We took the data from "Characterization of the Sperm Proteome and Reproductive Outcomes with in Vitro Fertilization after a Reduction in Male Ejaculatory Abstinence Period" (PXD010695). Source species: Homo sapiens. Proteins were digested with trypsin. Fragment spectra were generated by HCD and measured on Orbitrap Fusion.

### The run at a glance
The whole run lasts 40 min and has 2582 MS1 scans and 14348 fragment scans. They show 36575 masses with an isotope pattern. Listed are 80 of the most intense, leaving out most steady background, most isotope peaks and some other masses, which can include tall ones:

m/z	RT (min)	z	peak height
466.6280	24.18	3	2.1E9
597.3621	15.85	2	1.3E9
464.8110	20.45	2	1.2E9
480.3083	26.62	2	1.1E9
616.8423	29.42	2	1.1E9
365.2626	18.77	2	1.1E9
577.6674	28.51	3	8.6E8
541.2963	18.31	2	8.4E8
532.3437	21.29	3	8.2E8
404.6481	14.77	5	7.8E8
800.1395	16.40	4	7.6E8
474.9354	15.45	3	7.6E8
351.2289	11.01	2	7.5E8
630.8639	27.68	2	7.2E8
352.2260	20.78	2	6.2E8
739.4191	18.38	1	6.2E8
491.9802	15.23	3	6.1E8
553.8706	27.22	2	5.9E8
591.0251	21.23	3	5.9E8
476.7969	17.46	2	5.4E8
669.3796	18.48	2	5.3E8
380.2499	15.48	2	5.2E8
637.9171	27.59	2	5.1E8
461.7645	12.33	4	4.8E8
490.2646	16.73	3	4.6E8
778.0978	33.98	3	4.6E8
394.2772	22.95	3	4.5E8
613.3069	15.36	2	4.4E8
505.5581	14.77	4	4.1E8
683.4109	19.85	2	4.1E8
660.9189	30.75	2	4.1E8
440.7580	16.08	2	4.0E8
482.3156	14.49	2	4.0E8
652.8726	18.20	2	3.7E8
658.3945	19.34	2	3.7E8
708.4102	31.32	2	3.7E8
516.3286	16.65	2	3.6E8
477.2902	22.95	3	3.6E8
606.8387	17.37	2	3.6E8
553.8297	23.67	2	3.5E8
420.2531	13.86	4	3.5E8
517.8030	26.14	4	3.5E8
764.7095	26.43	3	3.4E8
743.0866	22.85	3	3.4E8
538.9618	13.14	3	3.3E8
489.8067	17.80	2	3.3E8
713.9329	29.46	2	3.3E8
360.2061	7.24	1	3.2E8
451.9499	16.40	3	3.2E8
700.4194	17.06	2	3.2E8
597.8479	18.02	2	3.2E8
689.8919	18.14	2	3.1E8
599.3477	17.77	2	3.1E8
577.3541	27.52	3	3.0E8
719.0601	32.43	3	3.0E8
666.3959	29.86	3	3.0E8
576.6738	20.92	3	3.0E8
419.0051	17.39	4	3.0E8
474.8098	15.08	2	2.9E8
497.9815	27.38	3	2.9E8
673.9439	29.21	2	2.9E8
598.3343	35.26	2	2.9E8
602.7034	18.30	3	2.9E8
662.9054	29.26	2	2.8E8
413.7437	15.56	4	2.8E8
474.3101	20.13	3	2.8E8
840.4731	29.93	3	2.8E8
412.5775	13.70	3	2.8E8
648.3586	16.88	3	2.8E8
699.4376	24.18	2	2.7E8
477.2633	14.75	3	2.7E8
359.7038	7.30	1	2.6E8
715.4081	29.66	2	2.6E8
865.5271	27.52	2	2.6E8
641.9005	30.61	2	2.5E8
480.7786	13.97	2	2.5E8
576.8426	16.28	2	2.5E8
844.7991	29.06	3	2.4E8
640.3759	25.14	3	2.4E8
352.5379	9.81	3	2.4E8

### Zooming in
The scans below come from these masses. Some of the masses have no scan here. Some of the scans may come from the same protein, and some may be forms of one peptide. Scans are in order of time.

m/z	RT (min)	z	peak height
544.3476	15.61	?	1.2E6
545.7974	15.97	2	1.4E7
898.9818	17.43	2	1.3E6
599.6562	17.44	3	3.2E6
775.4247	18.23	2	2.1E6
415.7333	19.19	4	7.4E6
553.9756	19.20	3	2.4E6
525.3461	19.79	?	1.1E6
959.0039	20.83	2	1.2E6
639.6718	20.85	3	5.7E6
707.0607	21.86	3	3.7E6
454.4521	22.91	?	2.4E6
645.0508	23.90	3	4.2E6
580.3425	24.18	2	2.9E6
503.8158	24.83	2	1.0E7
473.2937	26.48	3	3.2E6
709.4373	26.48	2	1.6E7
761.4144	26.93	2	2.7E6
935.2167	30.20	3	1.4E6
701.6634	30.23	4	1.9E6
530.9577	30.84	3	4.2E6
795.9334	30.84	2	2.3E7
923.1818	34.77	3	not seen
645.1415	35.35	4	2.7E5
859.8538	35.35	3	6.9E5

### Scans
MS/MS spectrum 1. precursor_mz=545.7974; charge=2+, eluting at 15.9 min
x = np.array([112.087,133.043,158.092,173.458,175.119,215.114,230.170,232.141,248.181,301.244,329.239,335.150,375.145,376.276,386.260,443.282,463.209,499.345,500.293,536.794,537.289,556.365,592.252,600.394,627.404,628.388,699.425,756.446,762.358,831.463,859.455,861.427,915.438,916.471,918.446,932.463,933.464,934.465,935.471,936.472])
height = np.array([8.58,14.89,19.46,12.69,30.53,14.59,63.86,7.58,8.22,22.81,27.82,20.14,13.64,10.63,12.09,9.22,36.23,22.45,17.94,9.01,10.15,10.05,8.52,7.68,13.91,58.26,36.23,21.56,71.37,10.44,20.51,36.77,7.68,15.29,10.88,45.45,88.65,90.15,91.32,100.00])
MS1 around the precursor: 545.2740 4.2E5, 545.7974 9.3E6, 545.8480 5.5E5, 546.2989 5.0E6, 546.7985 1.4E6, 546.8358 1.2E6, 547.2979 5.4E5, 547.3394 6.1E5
Peptide: [TMT6plex]-VGLEAC[Carbamidomethyl]GR (near certain)
From: Tripartite motif-containing protein 42 (TRIM42, Q8IWZ5)
Interpreted peaks: 112.087 -> immonium R-17, 133.043 -> immonium C(cam), 158.092 -> y1-17, 175.119 -> y1, 215.114 -> y2-17, 230.170 -> whole tag, 232.141 -> y2, 301.244 -> a1, 329.239 -> b1, 375.145 -> y3-17, 386.260 -> b2, 463.209 -> y4, 499.345 -> b3, 536.794 -> prec-18^2, 537.289 -> prec-17^2, 592.252 -> y5, 600.394 -> a4, 628.388 -> b4, 699.425 -> b5, 762.358 -> y7, 831.463 -> a6, 859.455 -> b6, 916.471 -> b7

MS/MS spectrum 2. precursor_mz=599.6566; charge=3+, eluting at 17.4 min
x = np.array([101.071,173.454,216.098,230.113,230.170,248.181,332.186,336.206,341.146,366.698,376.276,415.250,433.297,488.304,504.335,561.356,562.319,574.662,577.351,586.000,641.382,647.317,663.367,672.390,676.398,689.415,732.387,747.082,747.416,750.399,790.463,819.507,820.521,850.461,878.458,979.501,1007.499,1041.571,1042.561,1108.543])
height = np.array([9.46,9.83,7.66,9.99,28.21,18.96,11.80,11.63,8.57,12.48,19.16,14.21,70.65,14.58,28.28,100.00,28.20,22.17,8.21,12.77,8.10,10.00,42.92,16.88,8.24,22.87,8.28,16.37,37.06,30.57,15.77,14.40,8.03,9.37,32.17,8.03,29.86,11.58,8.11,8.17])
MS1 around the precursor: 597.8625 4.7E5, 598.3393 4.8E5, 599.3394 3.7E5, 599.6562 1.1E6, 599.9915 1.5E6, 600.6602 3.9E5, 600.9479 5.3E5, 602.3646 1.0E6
Peptide: [TMT6plex]-ANFTSQETQGAGK[TMT6plex] (near certain)
From: Breast carcinoma-amplified sequence 1 (BCAS1, O75363)
Interpreted peaks: 101.071 -> immonium Q, 216.098 -> internal SQ, 230.113 -> internal TQ, 230.170 -> whole tag, 376.276 -> y1, 415.250 -> b2, 433.297 -> y2, 504.335 -> y3, 561.356 -> y4, 562.319 -> b3, 663.367 -> b4, 672.390 -> y5-17, 689.415 -> y5, 732.387 -> b5-18, 750.399 -> b5, 790.463 -> y6, 850.461 -> a6, 878.458 -> b6, 979.501 -> a7, 1007.499 -> b7, 1108.543 -> b8

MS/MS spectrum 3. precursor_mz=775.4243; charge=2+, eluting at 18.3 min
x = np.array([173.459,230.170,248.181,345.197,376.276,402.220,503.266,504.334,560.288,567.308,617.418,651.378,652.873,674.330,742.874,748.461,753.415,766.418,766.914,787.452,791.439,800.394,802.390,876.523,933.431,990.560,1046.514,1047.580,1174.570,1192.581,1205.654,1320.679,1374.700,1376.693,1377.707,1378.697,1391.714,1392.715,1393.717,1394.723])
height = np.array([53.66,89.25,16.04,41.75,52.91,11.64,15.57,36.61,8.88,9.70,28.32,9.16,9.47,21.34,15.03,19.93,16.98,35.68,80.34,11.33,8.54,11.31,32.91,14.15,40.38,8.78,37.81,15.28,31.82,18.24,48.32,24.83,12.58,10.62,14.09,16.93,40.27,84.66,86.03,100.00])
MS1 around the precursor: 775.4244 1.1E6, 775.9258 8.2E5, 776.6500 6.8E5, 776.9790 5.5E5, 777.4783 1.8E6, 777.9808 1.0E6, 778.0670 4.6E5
Peptide: [TMT6plex]-DGTGNQMLQK[TMT6plex] (near certain)
From: a variant or close relative of Intermembrane lipid transfer protein VPS13A (VPS13A, Q96RL7)
Interpreted peaks: 230.170 -> whole tag, 345.197 -> b1, 376.276 -> y1, 402.220 -> b2, 503.266 -> b3, 504.334 -> y2, 560.288 -> b4, 617.418 -> y3, 674.330 -> b5, 748.461 -> y4, 766.418 -> prec-18^2, 766.914 -> prec-17^2, 802.390 -> b6, 876.523 -> y5, 933.431 -> b7, 990.560 -> y6, 1046.514 -> b8, 1047.580 -> y7, 1174.570 -> b9, 1205.654 -> y9

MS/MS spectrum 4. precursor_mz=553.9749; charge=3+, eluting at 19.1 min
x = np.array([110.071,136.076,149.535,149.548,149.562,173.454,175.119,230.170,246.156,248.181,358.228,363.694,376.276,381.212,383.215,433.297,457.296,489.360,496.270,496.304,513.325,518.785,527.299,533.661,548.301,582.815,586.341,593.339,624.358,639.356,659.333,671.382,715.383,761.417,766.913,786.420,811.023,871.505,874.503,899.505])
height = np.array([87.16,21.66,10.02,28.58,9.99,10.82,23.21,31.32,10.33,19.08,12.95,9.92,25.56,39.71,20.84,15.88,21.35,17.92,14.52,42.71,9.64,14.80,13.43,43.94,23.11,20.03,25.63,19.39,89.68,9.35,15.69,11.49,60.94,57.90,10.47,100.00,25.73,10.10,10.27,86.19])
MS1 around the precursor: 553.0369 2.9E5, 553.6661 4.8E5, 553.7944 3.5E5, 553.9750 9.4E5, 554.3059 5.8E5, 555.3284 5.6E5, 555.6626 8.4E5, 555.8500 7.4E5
Peptide: [TMT6plex]-QVEEALHQLHAR (near certain)
From: 26S proteasome non-ATPase regulatory subunit 9 (PSMD9, O00233)
Interpreted peaks: 110.071 -> immonium H, 175.119 -> y1, 230.170 -> whole tag, 246.156 -> y2, 358.228 -> b1, 381.212 -> y6^2, 383.215 -> y3, 457.296 -> b2, 496.304 -> y4, 518.785 -> b7^2, 548.301 -> prec-17^3, 582.815 -> b8^2, 586.341 -> b3, 624.358 -> y5, 639.356 -> b9^2, 715.383 -> b4, 761.417 -> y6, 786.420 -> b5, 871.505 -> a6, 874.503 -> y7, 899.505 -> b6

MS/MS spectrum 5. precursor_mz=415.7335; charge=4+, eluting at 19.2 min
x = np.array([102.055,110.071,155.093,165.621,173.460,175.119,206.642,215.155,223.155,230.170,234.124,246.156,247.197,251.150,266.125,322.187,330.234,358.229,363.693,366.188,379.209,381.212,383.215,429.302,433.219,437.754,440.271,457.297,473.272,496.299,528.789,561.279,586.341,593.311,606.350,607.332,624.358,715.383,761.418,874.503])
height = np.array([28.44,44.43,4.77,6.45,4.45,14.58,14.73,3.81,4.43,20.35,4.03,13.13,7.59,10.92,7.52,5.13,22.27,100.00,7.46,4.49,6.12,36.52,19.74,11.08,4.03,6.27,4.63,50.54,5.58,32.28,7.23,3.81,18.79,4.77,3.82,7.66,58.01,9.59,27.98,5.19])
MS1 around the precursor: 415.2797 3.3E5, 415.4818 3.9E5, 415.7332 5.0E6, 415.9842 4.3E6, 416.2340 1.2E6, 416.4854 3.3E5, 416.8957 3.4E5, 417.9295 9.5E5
Same neutral mass as scan 4, at another charge and at about the same time. The peaks in common include that scan's y1, y2, y3, y4, y5, y6, y6^2 and y7.
Peptide: [TMT6plex]-QVEEALHQLHAR (near certain)
From: 26S proteasome non-ATPase regulatory subunit 9 (PSMD9, O00233)
Interpreted peaks: 102.055 -> immonium E, 110.071 -> immonium H, 175.119 -> y1, 223.155 -> internal LH-28, 230.170 -> whole tag, 246.156 -> y2, 251.150 -> internal LH, 266.125 -> internal HQ, 322.187 -> internal ALH, 330.234 -> a1, 358.229 -> b1, 366.188 -> y3-17, 379.209 -> internal LHQ, 381.212 -> y6^2, 383.215 -> y3, 429.302 -> a2, 437.754 -> y7^2, 440.271 -> b2-17, 457.297 -> b2, 473.272 -> y8^2, 496.299 -> y4, 528.789 -> y9-18^2, 586.341 -> b3, 593.311 -> y10-18^2, 607.332 -> y5-17, 624.358 -> y5, 715.383 -> b4, 761.418 -> y6, 874.503 -> y7

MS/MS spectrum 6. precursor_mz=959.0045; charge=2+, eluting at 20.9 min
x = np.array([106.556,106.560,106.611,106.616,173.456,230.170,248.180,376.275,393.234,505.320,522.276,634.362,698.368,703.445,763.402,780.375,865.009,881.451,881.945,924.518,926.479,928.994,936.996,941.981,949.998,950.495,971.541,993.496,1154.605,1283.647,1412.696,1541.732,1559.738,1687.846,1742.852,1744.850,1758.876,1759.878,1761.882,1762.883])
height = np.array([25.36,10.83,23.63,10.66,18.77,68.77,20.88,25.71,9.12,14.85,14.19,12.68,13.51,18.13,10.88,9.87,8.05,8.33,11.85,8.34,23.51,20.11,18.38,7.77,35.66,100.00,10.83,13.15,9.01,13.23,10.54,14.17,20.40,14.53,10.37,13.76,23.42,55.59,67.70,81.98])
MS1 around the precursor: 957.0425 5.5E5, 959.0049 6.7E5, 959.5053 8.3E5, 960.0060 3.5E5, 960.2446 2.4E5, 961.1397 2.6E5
Peptide: [TMT6plex]-YEVFRTEEEEK[TMT6plex] (near certain)
From: Ubiquitin carboxyl-terminal hydrolase isozyme L3 (UCHL3, P15374)
Interpreted peaks: 230.170 -> whole tag, 376.275 -> y1, 393.234 -> b1, 505.320 -> y2, 522.276 -> b2, 634.362 -> y3, 698.368 -> y9^2, 763.402 -> y4, 924.518 -> b5, 949.998 -> prec-18^2, 950.495 -> prec-17^2, 993.496 -> y6, 1154.605 -> b7, 1283.647 -> b8, 1412.696 -> b9, 1541.732 -> b10

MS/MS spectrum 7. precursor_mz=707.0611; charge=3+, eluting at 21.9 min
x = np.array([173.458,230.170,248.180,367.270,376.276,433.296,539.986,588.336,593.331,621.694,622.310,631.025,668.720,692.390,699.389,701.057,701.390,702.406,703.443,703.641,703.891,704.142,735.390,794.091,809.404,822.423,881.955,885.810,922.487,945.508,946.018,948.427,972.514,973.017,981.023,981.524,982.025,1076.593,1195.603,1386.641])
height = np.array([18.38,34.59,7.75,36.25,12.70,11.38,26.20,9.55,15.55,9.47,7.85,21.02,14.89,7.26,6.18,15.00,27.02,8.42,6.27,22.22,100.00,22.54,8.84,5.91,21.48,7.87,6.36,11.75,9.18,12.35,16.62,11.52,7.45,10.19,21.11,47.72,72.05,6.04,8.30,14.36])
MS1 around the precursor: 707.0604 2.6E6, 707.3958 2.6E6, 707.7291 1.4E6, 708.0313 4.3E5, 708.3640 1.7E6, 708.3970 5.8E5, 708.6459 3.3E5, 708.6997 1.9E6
Peptide: [TMT6plex]-SSSMLSFSNTDK[TMT6plex]K[TMT6plex] (very likely)
From: Tripartite motif-containing protein 42 (TRIM42, Q8IWZ5)
Interpreted peaks: 230.170 -> whole tag, 367.270 -> y2^2, 376.276 -> y1, 622.310 -> b4, 701.057 -> prec-18^3, 701.390 -> prec-17^3, 735.390 -> b5, 822.423 -> b6, 1386.641 -> b11

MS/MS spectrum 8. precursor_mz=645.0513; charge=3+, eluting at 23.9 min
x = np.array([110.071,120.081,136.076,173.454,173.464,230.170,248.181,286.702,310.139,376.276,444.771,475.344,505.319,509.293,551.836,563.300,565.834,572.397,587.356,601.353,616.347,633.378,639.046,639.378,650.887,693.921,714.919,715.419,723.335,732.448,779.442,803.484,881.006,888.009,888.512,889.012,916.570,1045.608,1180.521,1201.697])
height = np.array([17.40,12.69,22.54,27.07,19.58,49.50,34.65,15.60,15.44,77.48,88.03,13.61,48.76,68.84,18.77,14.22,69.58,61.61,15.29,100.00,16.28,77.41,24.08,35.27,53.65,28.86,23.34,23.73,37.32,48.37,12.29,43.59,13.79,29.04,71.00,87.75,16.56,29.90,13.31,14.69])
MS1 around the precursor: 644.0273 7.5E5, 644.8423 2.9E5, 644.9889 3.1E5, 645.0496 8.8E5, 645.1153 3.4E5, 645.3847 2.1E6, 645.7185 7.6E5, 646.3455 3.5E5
Peptide: [TMT6plex]-K[TMT6plex]WDELAVQEK[TMT6plex] (near certain)
From: Cilia- and flagella-associated protein 157 (CFAP157, Q5JU67)
Interpreted peaks: 230.170 -> whole tag, 376.276 -> y1, 444.771 -> b3^2, 505.319 -> y2, 509.293 -> b4^2, 565.834 -> b5^2, 601.353 -> b6^2, 616.347 -> y3-17, 633.378 -> y3, 639.046 -> prec-18^3, 639.378 -> prec-17^3, 650.887 -> b7^2, 714.919 -> b8^2, 715.419 -> y4-17, 732.448 -> y4, 779.442 -> b9^2, 803.484 -> y5, 916.570 -> y6, 1045.608 -> y7, 1201.697 -> b6

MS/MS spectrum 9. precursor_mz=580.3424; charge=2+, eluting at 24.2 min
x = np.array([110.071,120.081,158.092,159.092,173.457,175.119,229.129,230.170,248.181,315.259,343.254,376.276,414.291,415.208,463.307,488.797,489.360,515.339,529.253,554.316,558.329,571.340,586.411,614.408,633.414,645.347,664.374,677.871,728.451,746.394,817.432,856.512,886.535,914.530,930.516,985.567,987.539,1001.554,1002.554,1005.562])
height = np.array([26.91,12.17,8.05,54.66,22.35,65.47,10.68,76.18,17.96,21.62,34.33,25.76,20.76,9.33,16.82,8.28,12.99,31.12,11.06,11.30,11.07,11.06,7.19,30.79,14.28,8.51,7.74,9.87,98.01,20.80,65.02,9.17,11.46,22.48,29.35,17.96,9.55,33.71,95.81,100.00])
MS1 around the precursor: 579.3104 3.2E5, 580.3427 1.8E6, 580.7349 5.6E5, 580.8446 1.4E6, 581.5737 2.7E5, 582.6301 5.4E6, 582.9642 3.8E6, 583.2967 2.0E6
Peptide: [TMT6plex]-LATVNWAR (near certain)
From: Zinc finger protein-like 1 (ZFPL1, O95159)
Interpreted peaks: 158.092 -> y1-17, 159.092 -> immonium W, 175.119 -> y1, 229.129 -> y2-17, 230.170 -> whole tag, 315.259 -> a1, 343.254 -> b1, 414.291 -> b2, 415.208 -> y3-17, 515.339 -> b3, 529.253 -> y4-17, 571.340 -> prec-18^2, 586.411 -> a4, 614.408 -> b4, 645.347 -> y5, 728.451 -> b5, 746.394 -> y6, 817.432 -> y7, 886.535 -> a6, 914.530 -> b6, 985.567 -> b7

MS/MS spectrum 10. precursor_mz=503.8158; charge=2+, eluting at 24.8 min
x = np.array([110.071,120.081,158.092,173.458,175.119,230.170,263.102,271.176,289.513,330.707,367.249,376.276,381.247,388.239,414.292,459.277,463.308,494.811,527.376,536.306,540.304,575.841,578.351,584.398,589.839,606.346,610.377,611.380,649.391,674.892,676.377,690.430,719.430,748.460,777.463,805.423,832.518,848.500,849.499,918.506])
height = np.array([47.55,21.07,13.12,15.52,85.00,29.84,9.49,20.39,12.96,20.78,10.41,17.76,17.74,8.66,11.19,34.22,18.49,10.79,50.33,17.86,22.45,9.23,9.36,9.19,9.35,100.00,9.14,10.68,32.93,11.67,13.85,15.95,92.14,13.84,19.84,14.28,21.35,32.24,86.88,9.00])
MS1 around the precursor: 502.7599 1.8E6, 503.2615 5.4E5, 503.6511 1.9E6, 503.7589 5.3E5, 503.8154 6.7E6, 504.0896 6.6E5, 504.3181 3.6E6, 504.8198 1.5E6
Peptide: [TMT6plex]-SAAFLLR (near certain)
From: Nucleolar protein 4-like (NOL4L, Q96MY1) (or a close relative)
Interpreted peaks: 120.081 -> immonium F, 158.092 -> y1-17, 175.119 -> y1, 230.170 -> whole tag, 271.176 -> y2-17, 388.239 -> b2, 459.277 -> b3, 494.811 -> prec-18^2, 578.351 -> a4, 606.346 -> b4, 690.430 -> y6, 719.430 -> b5, 832.518 -> b6

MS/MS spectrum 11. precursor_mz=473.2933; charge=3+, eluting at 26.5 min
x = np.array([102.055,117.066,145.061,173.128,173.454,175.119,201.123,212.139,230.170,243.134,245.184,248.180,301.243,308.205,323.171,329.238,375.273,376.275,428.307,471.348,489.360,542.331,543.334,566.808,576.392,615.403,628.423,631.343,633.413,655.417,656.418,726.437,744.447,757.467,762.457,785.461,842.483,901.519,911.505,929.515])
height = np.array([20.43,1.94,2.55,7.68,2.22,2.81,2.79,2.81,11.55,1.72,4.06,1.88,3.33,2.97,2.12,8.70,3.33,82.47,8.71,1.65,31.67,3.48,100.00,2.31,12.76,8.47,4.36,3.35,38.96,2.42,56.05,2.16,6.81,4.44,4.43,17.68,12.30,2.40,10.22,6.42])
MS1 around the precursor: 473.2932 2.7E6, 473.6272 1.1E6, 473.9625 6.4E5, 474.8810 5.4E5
Peptide: [TMT6plex]-VVDLEGSLK[TMT6plex] (near certain)
From: Leucine-rich repeat-containing protein 47 (LRRC47, Q8N1G4)
Interpreted peaks: 102.055 -> immonium E, 117.066 -> internal GS-28, 145.061 -> internal GS, 173.128 -> internal SL-28, 201.123 -> internal SL, 230.170 -> whole tag, 243.134 -> internal LE, 245.184 -> y2^2, 301.243 -> a1, 308.205 -> y4-18^2, 329.238 -> b1, 376.275 -> y1, 428.307 -> b2, 471.348 -> y2-18, 489.360 -> y2, 543.334 -> b3, 576.392 -> y3, 615.403 -> y4-18, 628.423 -> a4, 633.413 -> y4, 656.418 -> b4, 744.447 -> y5-18, 757.467 -> a5, 762.457 -> y5, 785.461 -> b5, 842.483 -> b6, 901.519 -> a7, 911.505 -> b7-18, 929.515 -> b7

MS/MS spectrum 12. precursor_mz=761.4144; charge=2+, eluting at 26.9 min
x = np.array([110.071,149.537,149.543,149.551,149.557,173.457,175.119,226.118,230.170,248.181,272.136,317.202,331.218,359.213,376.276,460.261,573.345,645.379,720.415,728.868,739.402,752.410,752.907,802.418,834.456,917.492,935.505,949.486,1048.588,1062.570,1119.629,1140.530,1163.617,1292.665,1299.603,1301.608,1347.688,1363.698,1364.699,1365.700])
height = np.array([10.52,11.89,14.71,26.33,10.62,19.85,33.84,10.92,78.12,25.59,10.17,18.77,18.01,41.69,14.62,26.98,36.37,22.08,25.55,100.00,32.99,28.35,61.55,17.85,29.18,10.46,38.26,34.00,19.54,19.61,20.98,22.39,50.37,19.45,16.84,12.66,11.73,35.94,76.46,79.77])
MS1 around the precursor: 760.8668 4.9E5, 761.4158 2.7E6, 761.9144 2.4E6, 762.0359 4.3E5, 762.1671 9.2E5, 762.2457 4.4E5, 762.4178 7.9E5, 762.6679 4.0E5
Peptide: [TMT6plex]-ETLFNTLANNR (near certain)
From: Nuclear pore complex protein Nup214 (NUP214, P35658)
Interpreted peaks: 175.119 -> y1, 230.170 -> whole tag, 272.136 -> y2-17, 331.218 -> a1, 359.213 -> b1, 460.261 -> b2, 573.345 -> b3, 720.415 -> b4, 752.410 -> prec-18^2, 752.907 -> prec-17^2, 802.418 -> y7, 834.456 -> b5, 917.492 -> b6-18, 935.505 -> b6, 949.486 -> y8, 1048.588 -> b7, 1062.570 -> y9, 1119.629 -> b8, 1163.617 -> y10

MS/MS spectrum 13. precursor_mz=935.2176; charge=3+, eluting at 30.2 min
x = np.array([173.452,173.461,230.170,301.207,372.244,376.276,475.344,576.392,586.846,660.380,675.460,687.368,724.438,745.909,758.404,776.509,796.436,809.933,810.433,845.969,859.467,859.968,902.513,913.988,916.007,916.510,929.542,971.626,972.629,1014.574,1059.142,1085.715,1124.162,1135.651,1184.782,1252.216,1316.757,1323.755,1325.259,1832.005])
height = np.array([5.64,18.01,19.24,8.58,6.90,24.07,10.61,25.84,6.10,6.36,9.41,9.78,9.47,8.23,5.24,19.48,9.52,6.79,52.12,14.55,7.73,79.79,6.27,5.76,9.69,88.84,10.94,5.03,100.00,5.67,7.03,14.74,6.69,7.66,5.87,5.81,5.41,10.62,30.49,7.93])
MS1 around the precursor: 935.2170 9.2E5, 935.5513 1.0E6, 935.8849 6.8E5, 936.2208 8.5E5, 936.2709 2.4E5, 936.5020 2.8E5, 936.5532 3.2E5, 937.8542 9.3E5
Peptide: [TMT6plex]-AAWEAGK[TMT6plex]FGNEVIPVTVTVK[TMT6plex] (near certain)
From: Acetyl-CoA acetyltransferase, mitochondrial (ACAT1, P24752)
Interpreted peaks: 230.170 -> whole tag, 301.207 -> b1, 372.244 -> b2, 376.276 -> y1, 475.344 -> y2, 576.392 -> y3, 586.846 -> b7^2, 660.380 -> b8^2, 675.460 -> y4, 687.368 -> b4, 745.909 -> b10^2, 758.404 -> b5, 776.509 -> y5, 810.433 -> b11^2, 859.968 -> b12^2, 916.510 -> b13^2, 929.542 -> prec-17^3, 972.629 -> y7, 1014.574 -> b15^2, 1059.142 -> y16^2, 1085.715 -> y8, 1184.782 -> y9, 1252.216 -> y19^2, 1832.005 -> b13

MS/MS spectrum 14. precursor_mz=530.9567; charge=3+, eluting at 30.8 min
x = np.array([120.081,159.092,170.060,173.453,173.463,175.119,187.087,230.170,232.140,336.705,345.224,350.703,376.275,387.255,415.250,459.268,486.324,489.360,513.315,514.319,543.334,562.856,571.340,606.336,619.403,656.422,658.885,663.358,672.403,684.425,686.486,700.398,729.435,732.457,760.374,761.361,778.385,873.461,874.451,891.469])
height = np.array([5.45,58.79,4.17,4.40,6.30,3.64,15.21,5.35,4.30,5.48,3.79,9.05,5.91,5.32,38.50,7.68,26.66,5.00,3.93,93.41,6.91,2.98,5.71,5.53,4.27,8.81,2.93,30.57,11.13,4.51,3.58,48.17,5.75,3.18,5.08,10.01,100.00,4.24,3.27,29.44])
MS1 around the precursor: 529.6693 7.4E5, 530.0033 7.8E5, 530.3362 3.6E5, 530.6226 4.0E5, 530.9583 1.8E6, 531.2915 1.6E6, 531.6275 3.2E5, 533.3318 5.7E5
Peptide: [TMT6plex]-GQVWIN[Deamidated]GFNLGR (near certain)
From: Beta-galactosidase-1-like protein (GLB1L, Q6UWU2) (or a close relative)
Interpreted peaks: 120.081 -> immonium F, 159.092 -> immonium W, 175.119 -> y1, 230.170 -> whole tag, 232.140 -> y2, 345.224 -> y3, 387.255 -> a2, 415.250 -> b2, 459.268 -> y4, 486.324 -> a3, 514.319 -> b3, 606.336 -> y5, 663.358 -> y6, 672.403 -> a4, 700.398 -> b4, 761.361 -> y7-17, 778.385 -> y7, 891.469 -> y8

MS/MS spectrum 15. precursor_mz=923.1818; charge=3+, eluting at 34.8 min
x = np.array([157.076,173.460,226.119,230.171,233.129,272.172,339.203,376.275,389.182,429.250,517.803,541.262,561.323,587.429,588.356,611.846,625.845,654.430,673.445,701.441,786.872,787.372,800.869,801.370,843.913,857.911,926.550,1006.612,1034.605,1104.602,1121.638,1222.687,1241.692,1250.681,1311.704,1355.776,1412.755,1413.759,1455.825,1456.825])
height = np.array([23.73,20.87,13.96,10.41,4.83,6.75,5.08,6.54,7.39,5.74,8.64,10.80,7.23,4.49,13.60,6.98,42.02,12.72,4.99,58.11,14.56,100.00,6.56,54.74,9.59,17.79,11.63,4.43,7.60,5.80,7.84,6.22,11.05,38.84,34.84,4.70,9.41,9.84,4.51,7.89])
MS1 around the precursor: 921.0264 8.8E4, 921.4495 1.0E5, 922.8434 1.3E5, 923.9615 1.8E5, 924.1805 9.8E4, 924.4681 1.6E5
Peptide: [TMT6plex]-TGSLLPQLSDITPYQPGDLGLVPR picked at isotope +1 (very likely)
From: Cilia- and flagella-associated protein 157 (CFAP157, Q5JU67)
Interpreted peaks: 230.171 -> whole tag, 272.172 -> y2, 339.203 -> internal LPQ, 389.182 -> internal PYQ, 541.262 -> internal PQLSD, 588.356 -> b4, 654.430 -> y6, 673.445 -> a5, 701.441 -> b5, 926.550 -> b7, 1241.692 -> b10, 1311.704 -> y12, 1412.755 -> y13, 1413.759 -> y13 isotope, 1455.825 -> b12, 1456.825 -> b12 isotope

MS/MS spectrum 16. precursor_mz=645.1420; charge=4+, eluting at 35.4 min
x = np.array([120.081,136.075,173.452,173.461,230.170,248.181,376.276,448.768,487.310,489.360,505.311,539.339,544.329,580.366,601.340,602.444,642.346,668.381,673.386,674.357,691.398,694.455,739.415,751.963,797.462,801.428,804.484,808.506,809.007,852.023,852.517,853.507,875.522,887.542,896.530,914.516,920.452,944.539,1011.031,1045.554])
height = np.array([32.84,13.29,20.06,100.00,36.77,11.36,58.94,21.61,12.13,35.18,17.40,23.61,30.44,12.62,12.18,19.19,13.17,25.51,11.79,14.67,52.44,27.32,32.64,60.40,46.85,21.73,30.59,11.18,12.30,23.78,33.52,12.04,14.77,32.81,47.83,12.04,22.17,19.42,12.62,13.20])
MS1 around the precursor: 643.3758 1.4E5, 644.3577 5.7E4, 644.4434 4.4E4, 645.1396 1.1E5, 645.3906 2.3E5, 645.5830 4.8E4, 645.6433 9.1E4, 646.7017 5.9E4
Peptide: [TMT6plex]-VQSFLASLDGEK[TMT6plex]LELLK[TMT6plex] (near certain)
From: Protein NOXP20 (FAM114A1, Q8IWE2)
Interpreted peaks: 120.081 -> immonium F, 230.170 -> whole tag, 376.276 -> y1, 487.310 -> internal EK[TMT6plex], 489.360 -> y2, 539.339 -> y10^3, 544.329 -> b3, 602.444 -> y3, 673.386 -> b4-18, 691.398 -> b4, 694.455 -> y8^2, 751.963 -> y9^2, 804.484 -> b5, 808.506 -> y10^2, 809.007 -> y10^2 isotope, 852.023 -> y11^2, 875.522 -> b6, 887.542 -> y12^2, 944.539 -> b7-18

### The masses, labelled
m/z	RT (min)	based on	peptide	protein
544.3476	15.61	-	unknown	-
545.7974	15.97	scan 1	[TMT6plex]-VGLEAC[Carbamidomethyl]GR	TRIM42
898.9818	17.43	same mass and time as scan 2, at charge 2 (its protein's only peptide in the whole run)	[TMT6plex]-ANFTSQETQGAGK[TMT6plex]	BCAS1 (rests on one peptide)
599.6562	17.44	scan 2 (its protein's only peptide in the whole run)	[TMT6plex]-ANFTSQETQGAGK[TMT6plex]	BCAS1 (rests on one peptide)
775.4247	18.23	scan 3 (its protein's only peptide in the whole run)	[TMT6plex]-DGTGNQMLQK[TMT6plex]	a variant or close relative of VPS13A (rests on one peptide)
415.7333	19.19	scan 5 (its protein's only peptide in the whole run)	[TMT6plex]-QVEEALHQLHAR	PSMD9 (rests on one peptide)
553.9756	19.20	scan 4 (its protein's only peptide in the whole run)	[TMT6plex]-QVEEALHQLHAR	PSMD9 (rests on one peptide)
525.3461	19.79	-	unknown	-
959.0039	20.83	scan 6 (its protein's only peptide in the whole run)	[TMT6plex]-YEVFRTEEEEK[TMT6plex]	UCHL3 (rests on one peptide)
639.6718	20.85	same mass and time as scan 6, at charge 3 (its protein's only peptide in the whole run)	[TMT6plex]-YEVFRTEEEEK[TMT6plex]	UCHL3 (rests on one peptide)
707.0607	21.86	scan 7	[TMT6plex]-SSSMLSFSNTDK[TMT6plex]K[TMT6plex]	TRIM42
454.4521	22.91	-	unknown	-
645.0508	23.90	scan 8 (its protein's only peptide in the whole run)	[TMT6plex]-K[TMT6plex]WDELAVQEK[TMT6plex]	CFAP157 (rests on one peptide)
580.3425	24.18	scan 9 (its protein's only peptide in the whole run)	[TMT6plex]-LATVNWAR	ZFPL1 (rests on one peptide)
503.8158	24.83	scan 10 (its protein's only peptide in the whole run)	[TMT6plex]-SAAFLLR	NOL4L (or a close relative) (rests on one peptide)
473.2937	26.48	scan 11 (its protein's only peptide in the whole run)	[TMT6plex]-VVDLEGSLK[TMT6plex]	LRRC47 (rests on one peptide)
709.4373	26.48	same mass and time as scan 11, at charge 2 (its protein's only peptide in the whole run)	[TMT6plex]-VVDLEGSLK[TMT6plex]	LRRC47 (rests on one peptide)
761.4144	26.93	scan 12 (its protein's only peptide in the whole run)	[TMT6plex]-ETLFNTLANNR	NUP214 (rests on one peptide)
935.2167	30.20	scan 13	[TMT6plex]-AAWEAGK[TMT6plex]FGNEVIPVTVTVK[TMT6plex]	ACAT1
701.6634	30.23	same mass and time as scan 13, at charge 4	[TMT6plex]-AAWEAGK[TMT6plex]FGNEVIPVTVTVK[TMT6plex]	ACAT1
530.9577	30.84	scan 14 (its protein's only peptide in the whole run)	[TMT6plex]-GQVWIN[Deamidated]GFNLGR	GLB1L (or a close relative) (rests on one peptide)
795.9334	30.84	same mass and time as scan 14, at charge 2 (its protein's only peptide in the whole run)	[TMT6plex]-GQVWIN[Deamidated]GFNLGR	GLB1L (or a close relative) (rests on one peptide)
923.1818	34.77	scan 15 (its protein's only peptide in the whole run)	[TMT6plex]-TGSLLPQLSDITPYQPGDLGLVPR picked at isotope +1	CFAP157 (rests on one peptide)
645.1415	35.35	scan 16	[TMT6plex]-VQSFLASLDGEK[TMT6plex]LELLK[TMT6plex]	FAM114A1
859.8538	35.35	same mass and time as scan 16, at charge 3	[TMT6plex]-VQSFLASLDGEK[TMT6plex]LELLK[TMT6plex]	FAM114A1

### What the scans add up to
- Scans 1 and 7: 2 peptides of Tripartite motif-containing protein 42 (TRIM42, Q8IWZ5). These scans cover residues 536-548 and 551-558 of its 723 residues.
- Scans 8 and 15: 2 peptides of Cilia- and flagella-associated protein 157 (CFAP157, Q5JU67). These scans cover residues 58-67 and 444-467 of its 520 residues.